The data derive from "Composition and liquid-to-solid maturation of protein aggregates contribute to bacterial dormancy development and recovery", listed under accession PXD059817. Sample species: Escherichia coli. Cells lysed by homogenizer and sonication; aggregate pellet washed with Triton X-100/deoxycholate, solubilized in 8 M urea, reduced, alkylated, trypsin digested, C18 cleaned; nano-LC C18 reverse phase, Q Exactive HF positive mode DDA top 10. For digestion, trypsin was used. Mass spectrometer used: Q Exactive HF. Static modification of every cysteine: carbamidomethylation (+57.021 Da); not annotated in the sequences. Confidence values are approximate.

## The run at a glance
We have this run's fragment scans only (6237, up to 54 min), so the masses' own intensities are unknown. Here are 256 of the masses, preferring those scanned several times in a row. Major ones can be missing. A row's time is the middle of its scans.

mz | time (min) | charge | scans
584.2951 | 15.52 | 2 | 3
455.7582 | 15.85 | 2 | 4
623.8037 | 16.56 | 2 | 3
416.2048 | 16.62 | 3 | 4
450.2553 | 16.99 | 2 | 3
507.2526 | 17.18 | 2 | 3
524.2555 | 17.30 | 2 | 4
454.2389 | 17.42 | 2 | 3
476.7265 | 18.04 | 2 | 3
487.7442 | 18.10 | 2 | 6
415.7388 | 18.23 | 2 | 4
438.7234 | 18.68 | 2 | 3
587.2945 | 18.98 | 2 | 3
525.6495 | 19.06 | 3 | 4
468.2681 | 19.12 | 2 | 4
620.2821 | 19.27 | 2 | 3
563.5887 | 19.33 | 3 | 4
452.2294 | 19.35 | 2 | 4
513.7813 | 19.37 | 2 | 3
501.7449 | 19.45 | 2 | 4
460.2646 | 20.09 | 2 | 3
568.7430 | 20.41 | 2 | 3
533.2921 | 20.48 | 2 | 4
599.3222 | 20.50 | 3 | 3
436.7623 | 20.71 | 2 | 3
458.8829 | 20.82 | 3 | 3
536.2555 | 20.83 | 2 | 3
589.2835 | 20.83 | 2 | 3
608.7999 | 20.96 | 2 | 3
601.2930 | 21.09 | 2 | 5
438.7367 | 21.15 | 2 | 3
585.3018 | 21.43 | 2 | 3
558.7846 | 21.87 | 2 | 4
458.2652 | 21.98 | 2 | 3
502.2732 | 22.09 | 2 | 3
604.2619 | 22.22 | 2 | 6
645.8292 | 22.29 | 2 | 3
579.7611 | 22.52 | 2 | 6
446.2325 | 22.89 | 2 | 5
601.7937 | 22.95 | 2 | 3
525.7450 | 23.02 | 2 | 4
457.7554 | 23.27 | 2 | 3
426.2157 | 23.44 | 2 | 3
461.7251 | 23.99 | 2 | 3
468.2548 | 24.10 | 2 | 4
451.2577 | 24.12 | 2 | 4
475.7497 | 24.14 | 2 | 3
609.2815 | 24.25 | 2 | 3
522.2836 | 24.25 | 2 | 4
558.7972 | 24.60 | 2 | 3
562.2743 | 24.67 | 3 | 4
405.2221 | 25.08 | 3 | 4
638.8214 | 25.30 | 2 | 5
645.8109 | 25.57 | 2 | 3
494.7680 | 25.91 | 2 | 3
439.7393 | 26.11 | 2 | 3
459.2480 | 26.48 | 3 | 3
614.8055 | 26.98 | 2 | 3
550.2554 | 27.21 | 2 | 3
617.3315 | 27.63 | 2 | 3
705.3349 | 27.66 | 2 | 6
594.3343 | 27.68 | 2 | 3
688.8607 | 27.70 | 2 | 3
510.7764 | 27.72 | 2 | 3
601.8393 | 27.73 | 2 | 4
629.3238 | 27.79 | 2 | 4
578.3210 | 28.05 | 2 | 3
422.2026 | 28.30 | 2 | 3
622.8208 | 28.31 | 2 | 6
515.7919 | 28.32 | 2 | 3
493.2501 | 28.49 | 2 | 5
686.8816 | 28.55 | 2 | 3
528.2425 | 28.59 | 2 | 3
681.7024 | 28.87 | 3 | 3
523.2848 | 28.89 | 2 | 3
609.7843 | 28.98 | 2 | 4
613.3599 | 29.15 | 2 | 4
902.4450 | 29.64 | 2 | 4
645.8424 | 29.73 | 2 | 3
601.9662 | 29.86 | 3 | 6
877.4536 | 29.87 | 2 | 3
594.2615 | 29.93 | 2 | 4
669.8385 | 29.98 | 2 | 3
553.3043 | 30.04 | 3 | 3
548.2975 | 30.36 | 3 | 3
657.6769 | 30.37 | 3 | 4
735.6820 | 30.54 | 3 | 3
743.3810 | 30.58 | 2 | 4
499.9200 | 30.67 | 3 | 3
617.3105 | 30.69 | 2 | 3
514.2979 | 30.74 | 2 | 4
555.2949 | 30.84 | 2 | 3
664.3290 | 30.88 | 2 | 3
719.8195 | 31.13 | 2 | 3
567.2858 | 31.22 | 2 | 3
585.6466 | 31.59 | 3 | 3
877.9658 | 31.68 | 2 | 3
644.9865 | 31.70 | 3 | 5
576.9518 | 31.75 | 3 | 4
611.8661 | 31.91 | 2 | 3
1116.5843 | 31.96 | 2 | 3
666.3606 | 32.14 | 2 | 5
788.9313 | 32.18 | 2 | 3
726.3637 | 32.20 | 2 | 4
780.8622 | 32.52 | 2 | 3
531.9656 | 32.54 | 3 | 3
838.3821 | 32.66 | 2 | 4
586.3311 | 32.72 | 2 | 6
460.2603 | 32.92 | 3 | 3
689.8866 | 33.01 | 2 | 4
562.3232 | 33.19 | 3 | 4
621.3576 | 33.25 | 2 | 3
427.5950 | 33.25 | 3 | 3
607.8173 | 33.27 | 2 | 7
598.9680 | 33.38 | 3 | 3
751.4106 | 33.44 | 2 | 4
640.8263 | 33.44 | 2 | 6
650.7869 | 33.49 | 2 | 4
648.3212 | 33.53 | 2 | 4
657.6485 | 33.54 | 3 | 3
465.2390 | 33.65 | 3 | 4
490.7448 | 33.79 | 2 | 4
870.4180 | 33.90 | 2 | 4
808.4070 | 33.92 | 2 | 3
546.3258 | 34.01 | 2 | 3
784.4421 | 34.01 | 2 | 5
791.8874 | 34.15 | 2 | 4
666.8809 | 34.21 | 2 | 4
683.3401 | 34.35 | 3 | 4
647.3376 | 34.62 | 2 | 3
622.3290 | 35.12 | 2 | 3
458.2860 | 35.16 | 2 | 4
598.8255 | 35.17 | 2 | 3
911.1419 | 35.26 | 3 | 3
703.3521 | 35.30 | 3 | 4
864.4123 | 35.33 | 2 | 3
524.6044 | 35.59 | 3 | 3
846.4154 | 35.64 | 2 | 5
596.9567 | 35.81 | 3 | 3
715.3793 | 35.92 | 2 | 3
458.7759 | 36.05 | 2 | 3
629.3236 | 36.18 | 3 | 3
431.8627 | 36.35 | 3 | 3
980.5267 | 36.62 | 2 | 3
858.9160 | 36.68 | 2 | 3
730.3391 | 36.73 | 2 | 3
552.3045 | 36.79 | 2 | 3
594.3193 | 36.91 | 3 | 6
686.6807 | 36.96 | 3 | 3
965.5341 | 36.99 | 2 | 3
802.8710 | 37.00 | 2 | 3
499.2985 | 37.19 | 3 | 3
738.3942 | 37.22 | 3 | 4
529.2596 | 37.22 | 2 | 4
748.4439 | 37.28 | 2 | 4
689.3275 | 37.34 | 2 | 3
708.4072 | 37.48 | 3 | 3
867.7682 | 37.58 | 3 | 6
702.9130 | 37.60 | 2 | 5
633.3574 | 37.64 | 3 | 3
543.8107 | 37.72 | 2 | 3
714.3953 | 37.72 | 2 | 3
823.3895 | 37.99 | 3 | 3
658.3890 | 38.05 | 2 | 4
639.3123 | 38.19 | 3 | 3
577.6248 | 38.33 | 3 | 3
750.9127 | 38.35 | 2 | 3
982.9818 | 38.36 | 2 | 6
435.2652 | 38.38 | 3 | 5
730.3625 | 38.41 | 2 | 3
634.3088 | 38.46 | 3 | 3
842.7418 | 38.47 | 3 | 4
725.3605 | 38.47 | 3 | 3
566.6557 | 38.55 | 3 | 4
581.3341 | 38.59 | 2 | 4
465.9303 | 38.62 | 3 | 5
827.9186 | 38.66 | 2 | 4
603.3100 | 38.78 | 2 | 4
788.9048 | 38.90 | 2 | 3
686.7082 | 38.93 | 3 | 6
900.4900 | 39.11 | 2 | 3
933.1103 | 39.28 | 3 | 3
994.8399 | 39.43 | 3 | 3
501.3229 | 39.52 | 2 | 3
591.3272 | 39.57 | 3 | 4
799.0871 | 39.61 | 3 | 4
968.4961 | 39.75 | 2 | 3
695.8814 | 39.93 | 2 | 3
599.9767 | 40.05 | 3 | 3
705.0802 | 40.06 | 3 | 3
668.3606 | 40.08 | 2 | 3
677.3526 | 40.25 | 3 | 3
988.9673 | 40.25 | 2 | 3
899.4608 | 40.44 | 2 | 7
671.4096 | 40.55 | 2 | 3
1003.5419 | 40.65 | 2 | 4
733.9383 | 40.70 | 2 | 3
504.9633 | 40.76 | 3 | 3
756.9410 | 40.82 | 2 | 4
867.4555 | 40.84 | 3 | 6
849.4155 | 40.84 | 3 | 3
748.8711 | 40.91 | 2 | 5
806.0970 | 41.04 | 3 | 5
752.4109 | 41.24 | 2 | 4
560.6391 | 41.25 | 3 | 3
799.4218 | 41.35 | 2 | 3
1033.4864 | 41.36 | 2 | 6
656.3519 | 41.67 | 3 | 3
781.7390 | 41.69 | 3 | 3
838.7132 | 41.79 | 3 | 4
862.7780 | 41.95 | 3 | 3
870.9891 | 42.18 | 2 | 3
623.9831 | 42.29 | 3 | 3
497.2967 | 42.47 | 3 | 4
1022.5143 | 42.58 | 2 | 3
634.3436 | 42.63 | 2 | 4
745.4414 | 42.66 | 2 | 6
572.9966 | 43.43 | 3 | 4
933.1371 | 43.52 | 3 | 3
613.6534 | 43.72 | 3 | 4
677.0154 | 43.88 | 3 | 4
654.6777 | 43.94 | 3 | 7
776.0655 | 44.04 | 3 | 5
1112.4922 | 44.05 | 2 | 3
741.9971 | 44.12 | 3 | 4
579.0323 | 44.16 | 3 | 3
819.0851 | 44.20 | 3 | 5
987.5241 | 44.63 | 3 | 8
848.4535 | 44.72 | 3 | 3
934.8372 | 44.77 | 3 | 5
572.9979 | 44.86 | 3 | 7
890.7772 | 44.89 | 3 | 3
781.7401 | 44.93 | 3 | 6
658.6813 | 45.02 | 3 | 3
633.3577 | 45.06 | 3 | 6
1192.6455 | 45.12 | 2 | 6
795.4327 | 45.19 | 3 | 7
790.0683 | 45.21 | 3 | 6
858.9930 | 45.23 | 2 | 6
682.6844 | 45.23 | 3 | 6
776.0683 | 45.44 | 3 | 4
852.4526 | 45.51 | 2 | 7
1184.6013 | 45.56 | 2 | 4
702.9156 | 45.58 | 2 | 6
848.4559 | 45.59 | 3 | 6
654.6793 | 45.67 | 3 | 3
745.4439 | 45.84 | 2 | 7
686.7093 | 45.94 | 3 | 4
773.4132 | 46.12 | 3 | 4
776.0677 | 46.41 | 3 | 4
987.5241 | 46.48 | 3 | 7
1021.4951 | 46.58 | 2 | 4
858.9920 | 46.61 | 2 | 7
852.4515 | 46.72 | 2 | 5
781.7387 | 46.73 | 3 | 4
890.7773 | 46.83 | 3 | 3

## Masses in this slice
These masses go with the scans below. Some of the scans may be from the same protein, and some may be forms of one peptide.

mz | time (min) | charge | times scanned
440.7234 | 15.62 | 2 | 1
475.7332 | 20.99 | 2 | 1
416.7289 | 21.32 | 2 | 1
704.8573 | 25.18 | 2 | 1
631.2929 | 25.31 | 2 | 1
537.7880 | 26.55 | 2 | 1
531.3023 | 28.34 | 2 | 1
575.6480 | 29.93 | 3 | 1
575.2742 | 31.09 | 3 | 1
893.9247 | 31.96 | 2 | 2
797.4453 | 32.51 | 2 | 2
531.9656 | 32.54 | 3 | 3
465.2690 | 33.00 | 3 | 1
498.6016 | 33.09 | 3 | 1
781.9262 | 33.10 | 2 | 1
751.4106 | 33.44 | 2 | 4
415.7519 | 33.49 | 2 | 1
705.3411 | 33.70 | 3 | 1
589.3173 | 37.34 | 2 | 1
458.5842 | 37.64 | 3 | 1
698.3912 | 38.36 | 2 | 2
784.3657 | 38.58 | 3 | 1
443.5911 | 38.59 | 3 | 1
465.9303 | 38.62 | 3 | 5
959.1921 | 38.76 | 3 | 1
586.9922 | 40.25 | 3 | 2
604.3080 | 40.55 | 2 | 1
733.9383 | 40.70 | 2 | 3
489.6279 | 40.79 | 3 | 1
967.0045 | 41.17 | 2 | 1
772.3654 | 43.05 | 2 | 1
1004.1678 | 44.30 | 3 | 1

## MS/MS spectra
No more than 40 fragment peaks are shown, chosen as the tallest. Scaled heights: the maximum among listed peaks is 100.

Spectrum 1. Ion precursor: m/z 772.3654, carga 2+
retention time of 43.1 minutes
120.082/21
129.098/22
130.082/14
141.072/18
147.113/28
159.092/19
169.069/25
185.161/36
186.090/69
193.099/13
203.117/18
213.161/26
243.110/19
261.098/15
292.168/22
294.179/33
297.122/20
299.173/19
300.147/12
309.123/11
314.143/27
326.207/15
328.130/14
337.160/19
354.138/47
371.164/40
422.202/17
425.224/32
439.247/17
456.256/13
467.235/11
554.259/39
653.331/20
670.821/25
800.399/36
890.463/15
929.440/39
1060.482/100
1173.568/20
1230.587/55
Annotated peaks:
| m/z | ion |
|---|---|
| 147.113 | y1 |
| 294.179 | y2 |
| 425.224 | y3 |
| 554.259 | y4 |
| 653.331 | y5 |
| 800.399 | y6 |
| 929.440 | y7 |
| 1060.482 | y8 |
| 1173.568 | y9 |
| 1230.587 | y10 |
| 186.090 | b2 |
| 314.143 | b3 |
| 371.164 | b4 |
| 670.821 | y11-H2O²⁺ |
| 297.122 | b3-NH3 |
| 354.138 | b4-NH3 |
| 243.110 | NQ internal |
| 299.173 | QGI internal |
| 120.082 | Imm-F |
Peptide call: ANQGIMEFVEMFK (almost certain)
From: Serine/threonine kinase YeaG (yeaG, P0ACY5)

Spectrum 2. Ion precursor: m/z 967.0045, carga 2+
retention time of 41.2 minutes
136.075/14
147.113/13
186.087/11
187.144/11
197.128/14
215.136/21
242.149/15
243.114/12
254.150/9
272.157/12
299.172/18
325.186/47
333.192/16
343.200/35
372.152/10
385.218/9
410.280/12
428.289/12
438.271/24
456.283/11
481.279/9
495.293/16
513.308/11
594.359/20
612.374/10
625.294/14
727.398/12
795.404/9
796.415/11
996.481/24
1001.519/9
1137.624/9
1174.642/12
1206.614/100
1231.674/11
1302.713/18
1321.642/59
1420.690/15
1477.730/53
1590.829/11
Annotated peaks:
| m/z | ion |
|---|---|
| 147.113 | y1 |
| 333.192 | y2 |
| 625.294 | y4 |
| 795.404 | y6 |
| 996.481 | y9 |
| 1206.614 | y11 |
| 1321.642 | y12 |
| 1420.690 | y13 |
| 1477.730 | y14 |
| 1590.829 | y15 |
| 242.149 | b3 |
| 343.200 | b4 |
| 456.283 | b5 |
| 513.308 | b6 |
| 612.374 | b7 |
| 727.398 | b8 |
| 325.186 | b4-H2O |
| 438.271 | b5-H2O |
| 495.293 | b6-H2O |
| 594.359 | b7-H2O |
| 428.289 | a5 |
| 136.075 | Imm-Y |
Peptide call: AGLTLGVDPLGGSGIEYWK (almost certain)
From: Phosphoglucomutase (pgm, P36938)

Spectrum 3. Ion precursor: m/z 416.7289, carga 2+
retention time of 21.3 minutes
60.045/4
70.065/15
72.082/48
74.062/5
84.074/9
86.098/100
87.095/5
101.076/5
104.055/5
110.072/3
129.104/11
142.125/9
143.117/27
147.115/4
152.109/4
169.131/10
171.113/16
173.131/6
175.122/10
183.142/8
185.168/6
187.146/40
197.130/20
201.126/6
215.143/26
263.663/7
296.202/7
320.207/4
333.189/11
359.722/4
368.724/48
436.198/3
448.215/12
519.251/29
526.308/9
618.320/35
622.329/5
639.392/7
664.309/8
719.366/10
Annotated peaks:
| m/z | ion |
|---|---|
| 175.122 | y1 |
| 333.189 | y3 |
| 448.215 | y4 |
| 519.251 | y5 |
| 618.320 | y6 |
| 719.366 | y7 |
| 197.130 | b2-H2O |
| 187.146 | a2 |
| 143.117 | VA-CO internal |
| 171.113 | VA internal |
| 60.045 | Imm-S |
| 72.082 | Imm-V |
| 86.098 | Imm-L/I |
Peptide call: LTVADSAR (almost certain)
From: PTS system N-acetylglucosamine-specific EIICBA component (nagE, P09323)

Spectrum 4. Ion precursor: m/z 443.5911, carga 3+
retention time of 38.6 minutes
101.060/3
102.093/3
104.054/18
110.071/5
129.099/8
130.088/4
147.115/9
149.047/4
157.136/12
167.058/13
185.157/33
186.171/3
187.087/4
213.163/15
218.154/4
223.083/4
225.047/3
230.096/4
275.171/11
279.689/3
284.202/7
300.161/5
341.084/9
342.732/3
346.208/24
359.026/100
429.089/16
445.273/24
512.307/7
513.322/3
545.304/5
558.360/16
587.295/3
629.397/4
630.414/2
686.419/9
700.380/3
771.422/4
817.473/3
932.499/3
Annotated peaks:
| m/z | ion |
|---|---|
| 147.115 | y1 |
| 218.154 | y2 |
| 275.171 | y3 |
| 346.208 | y4 |
| 445.273 | y5 |
| 558.360 | y6 |
| 279.689 | y6²⁺ |
| 629.397 | y7 |
| 686.419 | y8 |
| 817.473 | y9 |
| 932.499 | y10 |
| 213.163 | b2 |
| 284.202 | b3 |
| 512.307 | b5 |
| 700.380 | b7 |
| 771.422 | b8 |
| 130.088 | y1-NH3 |
| 300.161 | ALD internal |
| 104.054 | Imm-M |
Peptide call: VLALDMGALVAGAK (almost certain)
From: Chaperone protein ClpB (clpB, P63285)

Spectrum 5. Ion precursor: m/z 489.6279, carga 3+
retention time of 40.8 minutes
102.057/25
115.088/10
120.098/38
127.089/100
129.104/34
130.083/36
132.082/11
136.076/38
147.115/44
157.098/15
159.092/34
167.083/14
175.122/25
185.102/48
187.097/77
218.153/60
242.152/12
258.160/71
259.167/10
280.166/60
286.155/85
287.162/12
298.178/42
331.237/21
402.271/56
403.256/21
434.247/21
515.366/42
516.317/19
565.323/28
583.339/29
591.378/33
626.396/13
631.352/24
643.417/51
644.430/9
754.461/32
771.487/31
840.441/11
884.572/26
Annotated peaks:
| m/z | ion |
|---|---|
| 147.115 | y1 |
| 218.153 | y2 |
| 331.237 | y3 |
| 402.271 | y4 |
| 515.366 | y5 |
| 643.417 | y6 |
| 771.487 | y7 |
| 884.572 | y8 |
| 591.378 | y11²⁺ |
| 286.155 | b2 |
| 583.339 | b5 |
| 129.104 | y1-H2O |
| 626.396 | y6-NH3 |
| 754.461 | y7-NH3 |
| 565.323 | b5-H2O |
| 258.160 | a2 |
| 242.152 | LQ internal |
| 298.178 | PSI internal |
| 159.092 | Imm-W |
Peptide call: VWPSILQQIAIAK (almost certain)
From: Serine/threonine kinase YeaG (yeaG, P0ACY5)

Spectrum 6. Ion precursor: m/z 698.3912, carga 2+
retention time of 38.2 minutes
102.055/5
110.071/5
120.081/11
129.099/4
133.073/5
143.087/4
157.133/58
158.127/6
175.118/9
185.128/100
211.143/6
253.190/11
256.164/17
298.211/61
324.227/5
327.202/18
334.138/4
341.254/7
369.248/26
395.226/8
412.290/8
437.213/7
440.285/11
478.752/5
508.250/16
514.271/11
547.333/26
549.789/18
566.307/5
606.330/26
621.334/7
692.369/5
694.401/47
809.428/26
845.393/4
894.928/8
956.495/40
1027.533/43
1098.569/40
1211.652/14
Annotated peaks:
| m/z | ion |
|---|---|
| 547.333 | y4 |
| 694.401 | y5 |
| 809.428 | y6 |
| 956.495 | y7 |
| 478.752 | y7²⁺ |
| 1027.533 | y8 |
| 514.271 | y8²⁺ |
| 1098.569 | y9 |
| 549.789 | y9²⁺ |
| 1211.652 | y10 |
| 606.330 | y10²⁺ |
| 185.128 | b2 |
| 298.211 | b3 |
| 369.248 | b4 |
| 440.285 | b5 |
| 157.133 | a2 |
| 341.254 | a4 |
| 412.290 | a5 |
| 256.164 | LAA internal |
| 334.138 | AFD internal |
| 120.081 | Imm-F |
Peptide call: ALLAAFDFPFRK (almost certain)
From: Large ribosomal subunit protein uL5 (rplE, P62401)

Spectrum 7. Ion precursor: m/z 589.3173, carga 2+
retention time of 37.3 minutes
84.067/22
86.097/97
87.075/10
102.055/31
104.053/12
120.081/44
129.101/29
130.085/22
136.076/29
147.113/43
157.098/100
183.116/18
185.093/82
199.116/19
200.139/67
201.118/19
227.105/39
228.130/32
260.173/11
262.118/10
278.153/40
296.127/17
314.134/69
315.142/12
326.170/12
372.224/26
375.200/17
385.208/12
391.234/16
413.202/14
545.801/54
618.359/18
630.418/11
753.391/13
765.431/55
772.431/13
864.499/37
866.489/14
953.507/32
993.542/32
Annotated peaks:
| m/z | ion |
|---|---|
| 147.113 | y1 |
| 278.153 | y2 |
| 391.234 | y3 |
| 618.359 | y5 |
| 765.431 | y6 |
| 864.499 | y7 |
| 993.542 | y8 |
| 545.801 | y9²⁺ |
| 185.093 | b2 |
| 314.134 | b3 |
| 413.202 | b4 |
| 129.101 | y1-H2O |
| 130.085 | y1-NH3 |
| 296.127 | b3-H2O |
| 157.098 | a2 |
| 385.208 | a4 |
| 262.118 | FN internal |
| 326.170 | PEV internal |
| 375.200 | FNL internal |
| 86.097 | Imm-L/I |
| 102.055 | Imm-E |
| 104.053 | Imm-M |
| 120.081 | Imm-F |
Peptide call: SPEVFNLIMK (almost certain)
From: Aldehyde reductase YahK (yahK, P75691)

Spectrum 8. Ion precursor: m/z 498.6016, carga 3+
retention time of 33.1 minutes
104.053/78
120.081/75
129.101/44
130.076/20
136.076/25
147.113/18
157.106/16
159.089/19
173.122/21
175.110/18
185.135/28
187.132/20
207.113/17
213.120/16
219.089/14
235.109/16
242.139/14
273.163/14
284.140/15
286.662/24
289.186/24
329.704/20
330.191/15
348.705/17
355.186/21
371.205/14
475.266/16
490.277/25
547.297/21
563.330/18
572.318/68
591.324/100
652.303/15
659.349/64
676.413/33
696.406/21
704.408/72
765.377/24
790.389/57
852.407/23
Annotated peaks:
| m/z | ion |
|---|---|
| 147.113 | y1 |
| 289.186 | y3 |
| 475.266 | y4 |
| 572.318 | y5 |
| 286.662 | y5²⁺ |
| 659.349 | y6 |
| 790.389 | y7 |
| 490.277 | b4 |
| 591.324 | b5 |
| 704.408 | b6 |
| 129.101 | y1-H2O |
| 563.330 | a5 |
| 676.413 | a6 |
| 284.140 | PW internal |
| 104.053 | Imm-M |
| 136.076 | Imm-Y |
| 159.089 | Imm-W |
Peptide call: RYLGTIMSPWAAK (almost certain)
From: Serine/threonine kinase YeaG (yeaG, P0ACY5)

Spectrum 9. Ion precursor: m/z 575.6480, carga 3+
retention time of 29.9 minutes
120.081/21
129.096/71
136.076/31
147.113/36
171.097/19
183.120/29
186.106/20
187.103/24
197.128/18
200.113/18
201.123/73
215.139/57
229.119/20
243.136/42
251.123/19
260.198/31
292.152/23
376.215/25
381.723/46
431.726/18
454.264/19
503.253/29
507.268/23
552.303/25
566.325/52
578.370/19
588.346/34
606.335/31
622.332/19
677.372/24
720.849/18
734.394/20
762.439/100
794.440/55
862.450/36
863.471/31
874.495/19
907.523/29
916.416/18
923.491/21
Annotated peaks:
| m/z | ion |
|---|---|
| 147.113 | y1 |
| 260.198 | y2 |
| 552.303 | y4 |
| 762.439 | y6 |
| 381.723 | y6²⁺ |
| 507.268 | b5 |
| 606.335 | b6 |
| 677.372 | b7 |
| 734.394 | b8 |
| 862.450 | b9 |
| 431.726 | b9²⁺ |
| 503.253 | PLYE internal |
| 136.076 | Imm-Y |
Peptide call: AQGHIVAGQTPLYEIK (almost certain)
From: PTS system N-acetylglucosamine-specific EIICBA component (nagE, P09323)

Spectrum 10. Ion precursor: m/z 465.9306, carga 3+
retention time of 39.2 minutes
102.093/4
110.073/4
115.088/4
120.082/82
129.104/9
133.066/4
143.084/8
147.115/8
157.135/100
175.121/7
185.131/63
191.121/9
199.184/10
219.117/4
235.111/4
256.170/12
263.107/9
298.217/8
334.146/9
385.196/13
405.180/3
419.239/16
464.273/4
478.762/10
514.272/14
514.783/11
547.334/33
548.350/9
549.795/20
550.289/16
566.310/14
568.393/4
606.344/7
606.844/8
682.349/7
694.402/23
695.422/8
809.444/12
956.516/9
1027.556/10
The same neutral mass as scan 6, at another charge. Shared peaks include that scan's y5, y6, y7, y7²⁺, y8, y8²⁺, y9²⁺ and y10²⁺.
Annotated peaks:
| m/z | ion |
|---|---|
| 147.115 | y1 |
| 547.334 | y4 |
| 694.402 | y5 |
| 809.444 | y6 |
| 956.516 | y7 |
| 478.762 | y7²⁺ |
| 1027.556 | y8 |
| 514.272 | y8²⁺ |
| 549.795 | y9²⁺ |
| 606.344 | y10²⁺ |
| 185.131 | b2 |
| 298.217 | b3 |
| 129.104 | y1-H2O |
| 157.135 | a2 |
| 115.088 | AA-CO internal |
| 143.084 | AA internal |
| 191.121 | AF-CO internal |
| 219.117 | AF internal |
| 235.111 | FD-CO internal |
| 256.170 | LAA internal |
| 263.107 | FD internal |
| 334.146 | AFD internal |
| 405.180 | AAFD internal |
| 120.082 | Imm-F |
| 606.844 | y10²⁺ isotope |
Peptide call: ALLAAFDFPFRK (almost certain)
From: Large ribosomal subunit protein uL5 (rplE, P62401)

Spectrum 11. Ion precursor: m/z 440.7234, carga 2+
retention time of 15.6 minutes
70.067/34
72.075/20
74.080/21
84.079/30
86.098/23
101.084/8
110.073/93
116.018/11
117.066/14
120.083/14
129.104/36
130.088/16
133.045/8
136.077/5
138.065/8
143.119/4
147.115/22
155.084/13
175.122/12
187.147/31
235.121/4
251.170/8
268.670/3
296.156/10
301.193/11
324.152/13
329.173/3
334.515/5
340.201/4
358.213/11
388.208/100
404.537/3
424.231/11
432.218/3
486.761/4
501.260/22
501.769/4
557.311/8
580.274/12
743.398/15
Annotated peaks:
| m/z | ion |
|---|---|
| 147.115 | y1 |
| 301.193 | y3 |
| 358.213 | y4 |
| 557.311 | y6 |
| 743.398 | y7 |
| 324.152 | b2 |
| 580.274 | b5 |
| 129.104 | y1-H2O |
| 130.088 | y1-NH3 |
| 340.201 | y4-H2O |
| 296.156 | a2 |
| 432.218 | prec-NH3²⁺ |
| 70.067 | Imm-P |
| 110.073 | Imm-H |
Peptide call: HWQAGPGK (almost certain)
From: Aldehyde reductase YahK (yahK, P75691)

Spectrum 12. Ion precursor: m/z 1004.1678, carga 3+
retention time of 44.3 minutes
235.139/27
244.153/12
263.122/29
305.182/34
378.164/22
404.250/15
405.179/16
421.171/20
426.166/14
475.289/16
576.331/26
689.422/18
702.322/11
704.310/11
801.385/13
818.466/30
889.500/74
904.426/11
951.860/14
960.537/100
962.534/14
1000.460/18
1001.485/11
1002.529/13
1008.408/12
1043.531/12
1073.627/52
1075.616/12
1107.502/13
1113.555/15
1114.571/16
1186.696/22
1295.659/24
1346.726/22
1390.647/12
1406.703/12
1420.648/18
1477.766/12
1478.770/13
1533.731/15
Annotated peaks:
| m/z | ion |
|---|---|
| 305.182 | y3 |
| 404.250 | y4 |
| 475.289 | y5 |
| 576.331 | y6 |
| 689.422 | y7 |
| 818.466 | y8 |
| 889.500 | y9 |
| 960.537 | y10 |
| 1073.627 | y11 |
| 1186.696 | y12 |
| 1346.726 | y13 |
| 1477.766 | y14 |
| 1002.529 | y19²⁺ |
| 1295.659 | y24²⁺ |
| 421.171 | b4 |
| 704.310 | b6 |
| 1420.648 | b13 |
| 1533.731 | b14 |
| 702.322 | b13-NH3²⁺ |
| 1478.770 | y14 isotope |
Peptide call: FDGTPWSTDKDGIIMCLLAAEITAVTGK (almost certain)
From: Phosphoglucomutase (pgm, P36938)

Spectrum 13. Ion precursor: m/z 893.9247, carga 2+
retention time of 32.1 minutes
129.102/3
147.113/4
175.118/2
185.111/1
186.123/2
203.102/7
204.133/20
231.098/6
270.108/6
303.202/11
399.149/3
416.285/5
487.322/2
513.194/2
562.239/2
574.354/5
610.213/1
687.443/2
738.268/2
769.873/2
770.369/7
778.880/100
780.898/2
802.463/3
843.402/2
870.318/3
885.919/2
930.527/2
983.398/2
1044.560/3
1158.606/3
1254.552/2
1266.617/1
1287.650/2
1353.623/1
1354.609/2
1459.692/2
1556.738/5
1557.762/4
Annotated peaks:
| m/z | ion |
|---|---|
| 147.113 | y1 |
| 204.133 | y2 |
| 303.202 | y3 |
| 416.285 | y4 |
| 487.322 | y5 |
| 574.354 | y6 |
| 687.443 | y7 |
| 802.463 | y8 |
| 930.527 | y9 |
| 1044.560 | y10 |
| 1158.606 | y11 |
| 1287.650 | y12 |
| 1459.692 | y14 |
| 1556.738 | y15 |
| 778.880 | y15²⁺ |
| 843.402 | y16²⁺ |
| 231.098 | b2 |
| 129.102 | y1-H2O |
| 186.123 | y2-H2O |
| 769.873 | y15-H2O²⁺ |
| 770.369 | y15-NH3²⁺ |
| 203.102 | a2 |
| 270.108 | PGD internal |
| 399.149 | EPGD internal |
| 513.194 | PGDEN internal |
Peptide call: TEPGDENNQDISALVGK (almost certain)
From: Serine/threonine kinase YeaG (yeaG, P0ACY5)

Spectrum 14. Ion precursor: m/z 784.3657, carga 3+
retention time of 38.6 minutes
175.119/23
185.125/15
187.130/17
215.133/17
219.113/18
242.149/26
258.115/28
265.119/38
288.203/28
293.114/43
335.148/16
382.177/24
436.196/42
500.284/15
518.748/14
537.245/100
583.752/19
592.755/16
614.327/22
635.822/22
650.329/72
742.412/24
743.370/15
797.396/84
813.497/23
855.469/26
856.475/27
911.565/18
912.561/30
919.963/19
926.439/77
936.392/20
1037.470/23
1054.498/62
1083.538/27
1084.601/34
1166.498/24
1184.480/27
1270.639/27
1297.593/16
Annotated peaks:
| m/z | ion |
|---|---|
| 175.119 | y1 |
| 335.148 | y2 |
| 436.196 | y3 |
| 537.245 | y4 |
| 650.329 | y5 |
| 797.396 | y6 |
| 926.439 | y7 |
| 1054.498 | y8 |
| 293.114 | b2 |
| 936.392 | b8 |
| 592.755 | b10²⁺ |
| 1297.593 | b11 |
| 1037.470 | y8-NH3 |
| 518.748 | y8-H2O²⁺ |
| 1166.498 | b10-H2O |
| 583.752 | b10-H2O²⁺ |
| 265.119 | a2 |
| 242.149 | LQ internal |
Peptide call: YEAAKDEEFTLQEFLTTCR (almost certain)
From: Serine/threonine kinase YeaG (yeaG, P0ACY5)

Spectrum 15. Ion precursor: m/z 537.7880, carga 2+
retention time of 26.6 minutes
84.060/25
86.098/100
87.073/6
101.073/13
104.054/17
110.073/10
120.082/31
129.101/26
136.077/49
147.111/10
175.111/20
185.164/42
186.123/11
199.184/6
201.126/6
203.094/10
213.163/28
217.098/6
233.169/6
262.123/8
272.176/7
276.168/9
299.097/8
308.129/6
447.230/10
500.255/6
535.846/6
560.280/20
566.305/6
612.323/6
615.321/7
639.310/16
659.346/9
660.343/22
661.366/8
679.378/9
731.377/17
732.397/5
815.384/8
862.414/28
Annotated peaks:
| m/z | ion |
|---|---|
| 447.230 | y4 |
| 660.343 | y7 |
| 731.377 | y8 |
| 862.414 | y9 |
| 213.163 | b2 |
| 185.164 | a2 |
| 86.098 | Imm-L/I |
| 104.054 | Imm-M |
Peptide call: LVMAGGVSANR (highly likely)
From: tRNA N6-adenosine threonylcarbamoyltransferase (tsaD, Q8XBK3)

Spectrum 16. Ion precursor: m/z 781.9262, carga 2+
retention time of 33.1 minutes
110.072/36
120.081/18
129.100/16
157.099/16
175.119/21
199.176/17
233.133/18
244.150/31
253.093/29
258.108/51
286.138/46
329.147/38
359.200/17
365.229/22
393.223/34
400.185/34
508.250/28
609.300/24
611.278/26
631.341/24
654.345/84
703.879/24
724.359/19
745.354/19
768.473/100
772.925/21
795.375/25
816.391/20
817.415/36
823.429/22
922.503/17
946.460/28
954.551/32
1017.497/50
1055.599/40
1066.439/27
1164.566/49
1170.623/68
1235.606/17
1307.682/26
Annotated peaks:
| m/z | ion |
|---|---|
| 175.119 | y1 |
| 768.473 | y7 |
| 954.551 | y8 |
| 1055.599 | y9 |
| 1170.623 | y10 |
| 1307.682 | y11 |
| 654.345 | y11²⁺ |
| 703.879 | y12²⁺ |
| 157.099 | b2 |
| 393.223 | b4 |
| 508.250 | b5 |
| 609.300 | b6 |
| 795.375 | b7 |
| 129.100 | a2 |
| 365.229 | a4 |
| 772.925 | prec-H2O²⁺ |
| 253.093 | HD internal |
| 110.072 | Imm-H |
Peptide call: GVVHDTWPQALIAR (almost certain)
From: PTS system galactitol-specific EIIA component (gatA, P69814)

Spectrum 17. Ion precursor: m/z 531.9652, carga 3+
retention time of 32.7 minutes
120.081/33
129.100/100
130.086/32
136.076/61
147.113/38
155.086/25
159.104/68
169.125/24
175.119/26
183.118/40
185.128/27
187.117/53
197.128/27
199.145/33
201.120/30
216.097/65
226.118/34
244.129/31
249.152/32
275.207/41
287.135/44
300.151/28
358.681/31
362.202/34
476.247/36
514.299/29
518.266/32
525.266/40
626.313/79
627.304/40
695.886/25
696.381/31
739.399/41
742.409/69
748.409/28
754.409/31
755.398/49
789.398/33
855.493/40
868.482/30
Annotated peaks:
| m/z | ion |
|---|---|
| 147.113 | y1 |
| 362.202 | y3 |
| 525.266 | y4 |
| 626.313 | y5 |
| 739.399 | y6 |
| 514.299 | b5 |
| 742.409 | b7 |
| 855.493 | b8 |
| 130.086 | y1-NH3 |
| 244.129 | y2-NH3 |
| 287.135 | SQA internal |
| 136.076 | Imm-Y |
Peptide call: KVSQALDILTYTNK (almost certain)
From: Large ribosomal subunit protein uL22 (rplV, P61177)

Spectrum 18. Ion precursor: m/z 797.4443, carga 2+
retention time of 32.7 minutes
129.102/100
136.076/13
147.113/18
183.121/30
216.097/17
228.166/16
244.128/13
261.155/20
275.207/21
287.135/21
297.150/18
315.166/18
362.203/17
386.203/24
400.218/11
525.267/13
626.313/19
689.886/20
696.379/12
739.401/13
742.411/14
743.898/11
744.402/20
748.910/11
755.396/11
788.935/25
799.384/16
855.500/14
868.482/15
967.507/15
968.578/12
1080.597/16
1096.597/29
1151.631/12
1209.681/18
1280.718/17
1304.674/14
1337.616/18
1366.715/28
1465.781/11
Same neutral mass as scan 17, at another charge and at about the same time. The peaks in common include that scan's b7, b8, y1, y3, y4, y5 and y6.
Annotated peaks:
| m/z | ion |
|---|---|
| 147.113 | y1 |
| 261.155 | y2 |
| 362.203 | y3 |
| 525.267 | y4 |
| 626.313 | y5 |
| 739.401 | y6 |
| 967.507 | y8 |
| 1080.597 | y9 |
| 1151.631 | y10 |
| 1366.715 | y12 |
| 1465.781 | y13 |
| 742.411 | b7 |
| 855.500 | b8 |
| 968.578 | b9 |
| 129.102 | y1-H2O |
| 244.128 | y2-NH3 |
| 788.935 | prec-NH3²⁺ |
| 287.135 | SQA internal |
| 315.166 | VSQ internal |
| 386.203 | VSQA internal |
| 400.218 | SQAL internal |
| 136.076 | Imm-Y |
Peptide call: KVSQALDILTYTNK (almost certain)
From: Large ribosomal subunit protein uL22 (rplV, P61177)

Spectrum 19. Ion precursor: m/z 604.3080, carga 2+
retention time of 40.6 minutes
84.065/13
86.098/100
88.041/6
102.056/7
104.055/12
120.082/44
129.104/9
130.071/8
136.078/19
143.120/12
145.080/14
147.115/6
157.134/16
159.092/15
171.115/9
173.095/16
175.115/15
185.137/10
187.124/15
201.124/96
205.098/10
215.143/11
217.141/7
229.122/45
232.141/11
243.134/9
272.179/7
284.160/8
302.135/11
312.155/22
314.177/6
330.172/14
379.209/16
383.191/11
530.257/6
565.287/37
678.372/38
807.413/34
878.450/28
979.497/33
Annotated peaks:
| m/z | ion |
|---|---|
| 232.141 | y2 |
| 379.209 | y3 |
| 565.287 | y4 |
| 678.372 | y5 |
| 807.413 | y6 |
| 878.450 | y7 |
| 979.497 | y8 |
| 312.155 | b3-H2O |
| 383.191 | b4-H2O |
| 88.041 | a1 |
| 201.124 | a2 |
| 205.098 | FG internal |
| 243.134 | EI internal |
| 302.135 | TAE internal |
| 86.098 | Imm-L/I |
| 102.056 | Imm-E |
| 120.082 | Imm-F |
| 159.092 | Imm-W |
Peptide call: DLTAEIWFGR (almost certain)
From: Xaa-Pro aminopeptidase (pepP, P15034)

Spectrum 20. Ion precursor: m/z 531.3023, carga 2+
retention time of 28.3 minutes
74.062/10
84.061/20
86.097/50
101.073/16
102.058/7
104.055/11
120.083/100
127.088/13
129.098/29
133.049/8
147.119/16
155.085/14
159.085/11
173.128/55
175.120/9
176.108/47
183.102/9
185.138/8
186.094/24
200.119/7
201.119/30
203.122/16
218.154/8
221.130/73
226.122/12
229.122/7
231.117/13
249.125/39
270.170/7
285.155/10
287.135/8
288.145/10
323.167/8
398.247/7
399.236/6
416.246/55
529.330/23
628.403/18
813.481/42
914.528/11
Annotated peaks:
| m/z | ion |
|---|---|
| 218.154 | y2 |
| 416.246 | y4 |
| 529.330 | y5 |
| 628.403 | y6 |
| 813.481 | y8 |
| 914.528 | y9 |
| 249.125 | b2 |
| 398.247 | y4-H2O |
| 221.130 | a2 |
| 285.155 | GQV internal |
| 287.135 | TGQ internal |
| 86.097 | Imm-L/I |
| 120.083 | Imm-F |
Peptide call: FTGQVLPTAK (almost certain)
From: 3-hydroxydecanoyl-[acyl-carrier-protein] dehydratase (fabA, P0A6Q4)

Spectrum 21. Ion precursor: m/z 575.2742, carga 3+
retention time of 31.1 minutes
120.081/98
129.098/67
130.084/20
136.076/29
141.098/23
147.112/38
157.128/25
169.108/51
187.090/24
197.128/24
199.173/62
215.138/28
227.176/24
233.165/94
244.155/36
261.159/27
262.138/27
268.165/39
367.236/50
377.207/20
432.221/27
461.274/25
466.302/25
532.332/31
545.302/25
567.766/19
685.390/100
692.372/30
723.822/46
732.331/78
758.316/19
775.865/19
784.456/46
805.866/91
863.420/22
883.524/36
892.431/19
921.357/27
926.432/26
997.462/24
Annotated peaks:
| m/z | ion |
|---|---|
| 147.112 | y1 |
| 377.207 | y3 |
| 926.432 | y7 |
| 997.462 | y8 |
| 567.766 | y9²⁺ |
| 732.331 | y12²⁺ |
| 805.866 | y13²⁺ |
| 261.159 | b2 |
| 130.084 | y1-NH3 |
| 723.822 | y12-NH3²⁺ |
| 233.165 | a2 |
| 120.081 | Imm-F |
Peptide call: IFNTNHAFCLETEK (almost certain)
From: PTS system N-acetylglucosamine-specific EIICBA component (nagE, P09323)
Apparently also in the isolation window: APVVVPAGVDVK, 2+, precursor 575.84. Ions: b3 268.165, b4 367.236, b5 466.302, y7 685.390, y8 784.456, y9 883.524

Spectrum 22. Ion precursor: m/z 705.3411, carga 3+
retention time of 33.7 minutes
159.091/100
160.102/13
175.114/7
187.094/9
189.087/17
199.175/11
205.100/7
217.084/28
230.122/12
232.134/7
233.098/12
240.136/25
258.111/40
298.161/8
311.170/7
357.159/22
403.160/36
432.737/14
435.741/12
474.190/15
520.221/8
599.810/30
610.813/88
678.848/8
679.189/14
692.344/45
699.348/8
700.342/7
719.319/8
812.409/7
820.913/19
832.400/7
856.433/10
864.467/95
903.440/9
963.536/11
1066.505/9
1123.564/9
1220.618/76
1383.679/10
Annotated peaks:
| m/z | ion |
|---|---|
| 864.467 | y8 |
| 432.737 | y8²⁺ |
| 963.536 | y9 |
| 1123.564 | y10 |
| 1220.618 | y11 |
| 610.813 | y11²⁺ |
| 1383.679 | y12 |
| 692.344 | y12²⁺ |
| 820.913 | y15²⁺ |
| 856.433 | y16²⁺ |
| 217.084 | b2 |
| 403.160 | b3 |
| 189.087 | a2 |
| 357.159 | PCV internal |
| 520.221 | VYPC internal |
| 159.091 | Imm-W |
Peptide call: SEWAGTVYPCVPGHEIVGR (highly likely)
From: Aldehyde reductase YahK (yahK, P75691)

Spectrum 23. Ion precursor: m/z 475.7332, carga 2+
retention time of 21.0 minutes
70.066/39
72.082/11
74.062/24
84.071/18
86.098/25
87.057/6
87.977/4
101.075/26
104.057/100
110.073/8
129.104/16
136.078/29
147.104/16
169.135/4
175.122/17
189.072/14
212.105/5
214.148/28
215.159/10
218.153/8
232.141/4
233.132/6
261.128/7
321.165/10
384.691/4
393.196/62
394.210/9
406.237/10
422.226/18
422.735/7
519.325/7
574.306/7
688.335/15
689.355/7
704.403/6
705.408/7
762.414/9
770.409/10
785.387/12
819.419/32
Annotated peaks:
| m/z | ion |
|---|---|
| 218.153 | y2 |
| 406.237 | y4 |
| 519.325 | y5 |
| 762.414 | y7 |
| 819.419 | y8 |
| 189.072 | b2 |
| 129.104 | y1-H2O |
| 74.062 | Imm-T |
| 86.098 | Imm-L/I |
| 104.057 | Imm-M |
Peptide call: MGDQLSTAK (highly likely)
From: Long-chain-fatty-acid--CoA ligase (fadD, Q8XDR6)

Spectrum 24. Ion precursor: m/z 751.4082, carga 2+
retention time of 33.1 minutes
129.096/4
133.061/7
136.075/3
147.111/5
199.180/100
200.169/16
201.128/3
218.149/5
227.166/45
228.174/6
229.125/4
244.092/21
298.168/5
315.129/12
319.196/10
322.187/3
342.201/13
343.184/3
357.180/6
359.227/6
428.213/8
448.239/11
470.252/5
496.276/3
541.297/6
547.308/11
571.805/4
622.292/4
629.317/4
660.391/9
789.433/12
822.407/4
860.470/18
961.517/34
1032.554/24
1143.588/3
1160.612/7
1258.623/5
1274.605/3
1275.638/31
Annotated peaks:
| m/z | ion |
|---|---|
| 147.111 | y1 |
| 218.149 | y2 |
| 319.196 | y3 |
| 448.239 | y4 |
| 547.308 | y5 |
| 660.391 | y6 |
| 789.433 | y7 |
| 860.470 | y8 |
| 961.517 | y9 |
| 1032.554 | y10 |
| 1160.612 | y11 |
| 1275.638 | y12 |
| 342.201 | b3 |
| 541.297 | b5 |
| 1143.588 | y11-NH3 |
| 571.805 | y11-H2O²⁺ |
| 1258.623 | y12-NH3 |
| 629.317 | y12-H2O²⁺ |
| 199.180 | a2 |
| 244.092 | DQ internal |
| 315.129 | DQA internal |
| 428.213 | IDQA internal |
Peptide call: LIDQATAEIVETAK (almost certain)
From: Small ribosomal subunit protein uS10 (rpsJ, P0A7R7)

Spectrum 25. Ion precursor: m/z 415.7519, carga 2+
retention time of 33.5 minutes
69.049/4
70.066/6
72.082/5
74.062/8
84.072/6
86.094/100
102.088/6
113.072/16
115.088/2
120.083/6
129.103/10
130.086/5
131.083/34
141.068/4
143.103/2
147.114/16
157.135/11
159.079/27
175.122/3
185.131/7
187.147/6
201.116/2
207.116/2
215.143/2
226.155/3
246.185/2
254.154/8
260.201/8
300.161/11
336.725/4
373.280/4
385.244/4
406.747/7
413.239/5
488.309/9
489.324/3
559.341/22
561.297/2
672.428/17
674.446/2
Annotated peaks:
| m/z | ion |
|---|---|
| 147.114 | y1 |
| 260.201 | y2 |
| 373.280 | y3 |
| 488.309 | y4 |
| 559.341 | y5 |
| 672.428 | y6 |
| 336.725 | y6²⁺ |
| 159.079 | b2 |
| 129.103 | y1-H2O |
| 130.086 | y1-NH3 |
| 141.068 | b2-H2O |
| 254.154 | b3-H2O |
| 131.083 | a2 |
| 406.747 | prec-H2O²⁺ |
| 157.135 | LA-CO internal |
| 185.131 | LA internal |
| 413.239 | LADI internal |
| 74.062 | Imm-T |
| 86.094 | Imm-L/I |
Peptide call: GTLADILK (almost certain)
From: Chaperone protein ClpB (clpB, P63285)

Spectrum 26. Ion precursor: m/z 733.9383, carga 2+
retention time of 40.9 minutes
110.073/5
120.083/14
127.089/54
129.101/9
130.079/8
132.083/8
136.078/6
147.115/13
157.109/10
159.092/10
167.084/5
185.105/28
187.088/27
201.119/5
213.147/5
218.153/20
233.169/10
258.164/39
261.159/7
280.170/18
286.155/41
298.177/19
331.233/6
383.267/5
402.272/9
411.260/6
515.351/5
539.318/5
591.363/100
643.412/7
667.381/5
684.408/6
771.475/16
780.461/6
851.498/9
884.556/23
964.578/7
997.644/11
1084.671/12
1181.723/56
Same neutral mass as scan 5, in a different charge state and at about the same time. Recurring here: scan 5's y1, y2, y3, y4, y6, y7, y8 and y11²⁺.
Annotated peaks:
| m/z | ion |
|---|---|
| 147.115 | y1 |
| 218.153 | y2 |
| 331.233 | y3 |
| 402.272 | y4 |
| 515.351 | y5 |
| 643.412 | y6 |
| 771.475 | y7 |
| 884.556 | y8 |
| 997.644 | y9 |
| 1084.671 | y10 |
| 1181.723 | y11 |
| 591.363 | y11²⁺ |
| 684.408 | y12²⁺ |
| 286.155 | b2 |
| 129.101 | y1-H2O |
| 258.164 | a2 |
| 298.177 | PSI internal |
| 411.260 | PSIL internal |
| 539.318 | PSILQ internal |
| 667.381 | PSILQQ internal |
| 159.092 | Imm-W |
Peptide call: VWPSILQQIAIAK (almost certain)
From: Serine/threonine kinase YeaG (yeaG, P0ACY5)

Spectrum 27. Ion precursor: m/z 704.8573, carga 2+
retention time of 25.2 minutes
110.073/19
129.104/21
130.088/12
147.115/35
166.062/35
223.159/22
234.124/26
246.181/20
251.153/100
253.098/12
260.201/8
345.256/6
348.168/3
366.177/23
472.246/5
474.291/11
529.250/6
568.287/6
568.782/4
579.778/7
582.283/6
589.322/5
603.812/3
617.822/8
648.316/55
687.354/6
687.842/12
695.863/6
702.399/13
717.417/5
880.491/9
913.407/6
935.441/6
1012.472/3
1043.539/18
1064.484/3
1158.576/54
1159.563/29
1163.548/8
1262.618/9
Annotated peaks:
| m/z | ion |
|---|---|
| 147.115 | y1 |
| 246.181 | y2 |
| 345.256 | y3 |
| 474.291 | y4 |
| 589.322 | y5 |
| 717.417 | y6 |
| 880.491 | y7 |
| 1043.539 | y8 |
| 1158.576 | y9 |
| 579.778 | y9²⁺ |
| 648.316 | y10²⁺ |
| 251.153 | b2 |
| 366.177 | b3 |
| 529.250 | b4 |
| 935.441 | b7 |
| 1064.484 | b8 |
| 1163.548 | b9 |
| 582.283 | b9²⁺ |
| 1262.618 | b10 |
| 129.104 | y1-H2O |
| 130.088 | y1-NH3 |
| 348.168 | b3-H2O |
| 223.159 | a2 |
| 695.863 | prec-H2O²⁺ |
| 253.098 | HD internal |
| 472.246 | KDEV internal |
| 110.073 | Imm-H |
Peptide call: LHDYYKDEVVK (almost certain)
From: Large ribosomal subunit protein uL5 (rplE, P62401)

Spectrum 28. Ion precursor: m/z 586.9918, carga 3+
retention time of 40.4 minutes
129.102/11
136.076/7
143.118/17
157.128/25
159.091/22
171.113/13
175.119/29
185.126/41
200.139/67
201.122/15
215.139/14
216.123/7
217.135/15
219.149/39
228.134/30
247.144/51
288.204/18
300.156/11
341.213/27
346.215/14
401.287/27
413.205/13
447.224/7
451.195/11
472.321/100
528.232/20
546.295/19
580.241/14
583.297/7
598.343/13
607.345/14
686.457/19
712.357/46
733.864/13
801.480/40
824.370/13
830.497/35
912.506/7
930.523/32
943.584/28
Annotated peaks:
| m/z | ion |
|---|---|
| 175.119 | y1 |
| 288.204 | y2 |
| 401.287 | y3 |
| 472.321 | y4 |
| 686.457 | y6 |
| 801.480 | y7 |
| 930.523 | y8 |
| 607.345 | y11²⁺ |
| 247.144 | b2 |
| 346.215 | b3 |
| 546.295 | b5 |
| 912.506 | y8-H2O |
| 598.343 | y11-H2O²⁺ |
| 712.357 | b7-H2O |
| 219.149 | a2 |
| 143.118 | VA-CO internal |
| 171.113 | VA internal |
| 215.139 | TI internal |
| 300.156 | VAE internal |
| 413.205 | EPSV internal |
| 447.224 | FVAE internal |
| 528.232 | PSVED internal |
Peptide call: VFVAEPSVEDTIAILR (almost certain)
From: Chaperone protein ClpB (clpB, P63285)

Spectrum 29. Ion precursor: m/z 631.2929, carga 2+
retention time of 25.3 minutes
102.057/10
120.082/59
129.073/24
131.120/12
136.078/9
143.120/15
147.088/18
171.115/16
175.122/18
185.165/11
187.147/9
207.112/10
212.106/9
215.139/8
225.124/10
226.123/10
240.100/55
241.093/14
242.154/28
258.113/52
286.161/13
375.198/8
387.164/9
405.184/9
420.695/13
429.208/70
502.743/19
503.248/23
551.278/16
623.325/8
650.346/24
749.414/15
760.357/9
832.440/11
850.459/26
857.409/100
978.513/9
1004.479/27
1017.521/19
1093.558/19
Annotated peaks:
| m/z | ion |
|---|---|
| 175.122 | y1 |
| 375.198 | y3 |
| 760.357 | y6 |
| 857.409 | y7 |
| 429.208 | y7²⁺ |
| 1004.479 | y8 |
| 502.743 | y8²⁺ |
| 420.695 | y7-NH3²⁺ |
| 240.100 | b2-H2O |
| 387.164 | b3-H2O |
| 102.057 | a1 |
| 120.082 | Imm-F |
| 503.248 | y8²⁺ isotope |
Peptide call: EQFPQEQAER (almost certain)
From: Serine/threonine kinase YeaG (yeaG, P0ACY5)

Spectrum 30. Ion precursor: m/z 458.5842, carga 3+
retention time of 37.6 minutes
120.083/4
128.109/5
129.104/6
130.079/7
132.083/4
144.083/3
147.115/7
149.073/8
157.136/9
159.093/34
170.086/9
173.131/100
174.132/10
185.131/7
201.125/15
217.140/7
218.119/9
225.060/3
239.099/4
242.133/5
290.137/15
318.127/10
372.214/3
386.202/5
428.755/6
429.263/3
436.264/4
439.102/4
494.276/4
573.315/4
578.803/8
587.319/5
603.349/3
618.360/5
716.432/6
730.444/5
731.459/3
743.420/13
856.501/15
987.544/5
Annotated peaks:
| m/z | ion |
|---|---|
| 147.115 | y1 |
| 573.315 | y5 |
| 743.420 | y7 |
| 372.214 | y7²⁺ |
| 856.501 | y8 |
| 428.755 | y8²⁺ |
| 987.544 | y9 |
| 494.276 | y9²⁺ |
| 587.319 | y10²⁺ |
| 201.125 | b2 |
| 578.803 | b10²⁺ |
| 173.131 | a2 |
| 318.127 | WM internal |
| 120.083 | Imm-F |
| 159.093 | Imm-W |
Peptide call: SIWMIGLHAFAK (almost certain)
From: NADH-quinone oxidoreductase subunit I (nuoI, P0AFD8)

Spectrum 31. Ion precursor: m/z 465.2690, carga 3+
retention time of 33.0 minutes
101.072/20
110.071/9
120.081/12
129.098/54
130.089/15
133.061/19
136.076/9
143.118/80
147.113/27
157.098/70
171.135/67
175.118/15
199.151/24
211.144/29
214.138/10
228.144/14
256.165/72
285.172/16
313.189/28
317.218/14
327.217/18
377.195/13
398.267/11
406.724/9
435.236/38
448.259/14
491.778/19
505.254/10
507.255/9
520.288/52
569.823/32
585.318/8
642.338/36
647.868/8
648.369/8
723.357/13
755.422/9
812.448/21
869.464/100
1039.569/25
Annotated peaks:
| m/z | ion |
|---|---|
| 147.113 | y1 |
| 317.218 | y3 |
| 448.259 | y4 |
| 585.318 | y5 |
| 642.338 | y6 |
| 755.422 | y7 |
| 812.448 | y8 |
| 406.724 | y8²⁺ |
| 869.464 | y9 |
| 435.236 | y9²⁺ |
| 491.778 | y10²⁺ |
| 1039.569 | y11 |
| 520.288 | y11²⁺ |
| 569.823 | y12²⁺ |
| 647.868 | y14²⁺ |
| 157.098 | b2 |
| 256.165 | b3 |
| 313.189 | GVVG internal |
| 110.071 | Imm-H |
| 648.369 | y14²⁺ isotope |
Peptide call: VGVVGIGGLGHMGIK (almost certain)
From: Aldehyde reductase YahK (yahK, P75691)

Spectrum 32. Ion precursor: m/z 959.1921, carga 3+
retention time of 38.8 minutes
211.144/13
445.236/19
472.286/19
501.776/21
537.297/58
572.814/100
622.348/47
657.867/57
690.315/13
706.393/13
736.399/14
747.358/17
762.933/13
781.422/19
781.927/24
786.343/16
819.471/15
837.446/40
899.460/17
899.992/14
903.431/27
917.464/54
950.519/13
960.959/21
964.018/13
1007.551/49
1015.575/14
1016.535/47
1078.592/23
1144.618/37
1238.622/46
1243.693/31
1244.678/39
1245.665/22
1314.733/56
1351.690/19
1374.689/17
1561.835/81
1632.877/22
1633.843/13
Annotated peaks:
| m/z | ion |
|---|---|
| 472.286 | y4 |
| 736.399 | y6 |
| 837.446 | y7 |
| 950.519 | y8 |
| 1007.551 | y9 |
| 1078.592 | y10 |
| 1238.622 | y11 |
| 1351.690 | y12 |
| 1561.835 | y14 |
| 781.422 | y14²⁺ |
| 1632.877 | y15 |
| 445.236 | b7²⁺ |
| 501.776 | b8²⁺ |
| 537.297 | b9²⁺ |
| 1144.618 | b10 |
| 572.814 | b10²⁺ |
| 1243.693 | b11 |
| 622.348 | b11²⁺ |
| 1314.733 | b12 |
| 657.867 | b12²⁺ |
| 706.393 | b13²⁺ |
| 762.933 | b14²⁺ |
| 819.471 | b15²⁺ |
| 211.144 | PL internal |
| 781.927 | y14²⁺ isotope |
Peptide call: IRHPQEQLAAVAPLLCAGITTYSPLR (almost certain)
From: Aldehyde reductase YahK (yahK, P75691)

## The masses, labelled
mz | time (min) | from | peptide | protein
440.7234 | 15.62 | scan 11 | HWQAGPGK | yahK
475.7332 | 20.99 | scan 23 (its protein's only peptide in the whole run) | MGDQLSTAK | fadD (rests on one peptide)
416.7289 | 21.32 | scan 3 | LTVADSAR | nagE
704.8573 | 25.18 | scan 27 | LHDYYKDEVVK | rplE
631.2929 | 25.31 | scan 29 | EQFPQEQAER | yeaG
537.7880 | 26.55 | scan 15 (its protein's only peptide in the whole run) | LVMAGGVSANR | tsaD (rests on one peptide)
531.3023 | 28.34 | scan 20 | FTGQVLPTAK | fabA
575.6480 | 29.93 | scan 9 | AQGHIVAGQTPLYEIK | nagE
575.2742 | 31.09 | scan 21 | IFNTNHAFCLETEK | nagE
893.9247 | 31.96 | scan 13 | TEPGDENNQDISALVGK | yeaG
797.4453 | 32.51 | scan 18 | KVSQALDILTYTNK | rplV
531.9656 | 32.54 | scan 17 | KVSQALDILTYTNK | rplV
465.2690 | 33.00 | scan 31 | VGVVGIGGLGHMGIK | yahK
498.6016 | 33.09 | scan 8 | RYLGTIMSPWAAK | yeaG
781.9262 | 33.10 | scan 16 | GVVHDTWPQALIAR | gatA
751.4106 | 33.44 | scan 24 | LIDQATAEIVETAK | rpsJ
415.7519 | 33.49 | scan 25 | GTLADILK | clpB
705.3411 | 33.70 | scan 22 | SEWAGTVYPCVPGHEIVGR | yahK
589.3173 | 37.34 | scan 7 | SPEVFNLIMK | yahK
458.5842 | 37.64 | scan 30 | SIWMIGLHAFAK | nuoI
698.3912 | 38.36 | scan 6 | ALLAAFDFPFRK | rplE
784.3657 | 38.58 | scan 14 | YEAAKDEEFTLQEFLTTCR | yeaG
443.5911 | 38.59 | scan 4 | VLALDMGALVAGAK | clpB
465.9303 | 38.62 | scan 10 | ALLAAFDFPFRK | rplE
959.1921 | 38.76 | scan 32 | IRHPQEQLAAVAPLLCAGITTYSPLR | yahK
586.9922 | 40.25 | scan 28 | VFVAEPSVEDTIAILR | clpB
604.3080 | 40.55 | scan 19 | DLTAEIWFGR | pepP
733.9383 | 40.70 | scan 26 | VWPSILQQIAIAK | yeaG
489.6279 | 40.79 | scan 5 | VWPSILQQIAIAK | yeaG
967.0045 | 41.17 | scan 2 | AGLTLGVDPLGGSGIEYWK | pgm
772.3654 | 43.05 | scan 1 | ANQGIMEFVEMFK | yeaG
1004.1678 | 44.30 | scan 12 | FDGTPWSTDKDGIIMCLLAAEITAVTGK | pgm

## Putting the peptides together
- Scans 1, 5, 8, 13, 14, 26 and 29: 6 peptides of Serine/threonine kinase YeaG (yeaG, P0ACY5). These scans cover residues 11-29, 170-182, 199-228, 254-266 and 457-466 of its 644 residues.
- Scans 2 and 12: 2 peptides of Phosphoglucomutase (pgm, P36938). These scans cover residues 227-245 and 400-427 of its 546 residues.
- Scans 3, 9 and 21: 3 peptides of PTS system N-acetylglucosamine-specific EIICBA component (nagE, P09323). These scans cover residues 418-425, 549-562 and 632-647 of its 648 residues.
- Scans 4, 25 and 28: 3 peptides of Chaperone protein ClpB (clpB, P63285). These scans cover residues 120-127, 237-250 and 336-351 of its 857 residues.
- Scans 6, 10 and 27: 2 peptides of Large ribosomal subunit protein uL5 (rplE, P62401). These scans cover residues 4-14 and 168-179 of its 179 residues.
- Scans 7, 11, 22, 31 and 32: 5 peptides of Aldehyde reductase YahK (yahK, P75691). These scans cover residues 49-67, 143-176, 178-192 and 276-285 of its 349 residues.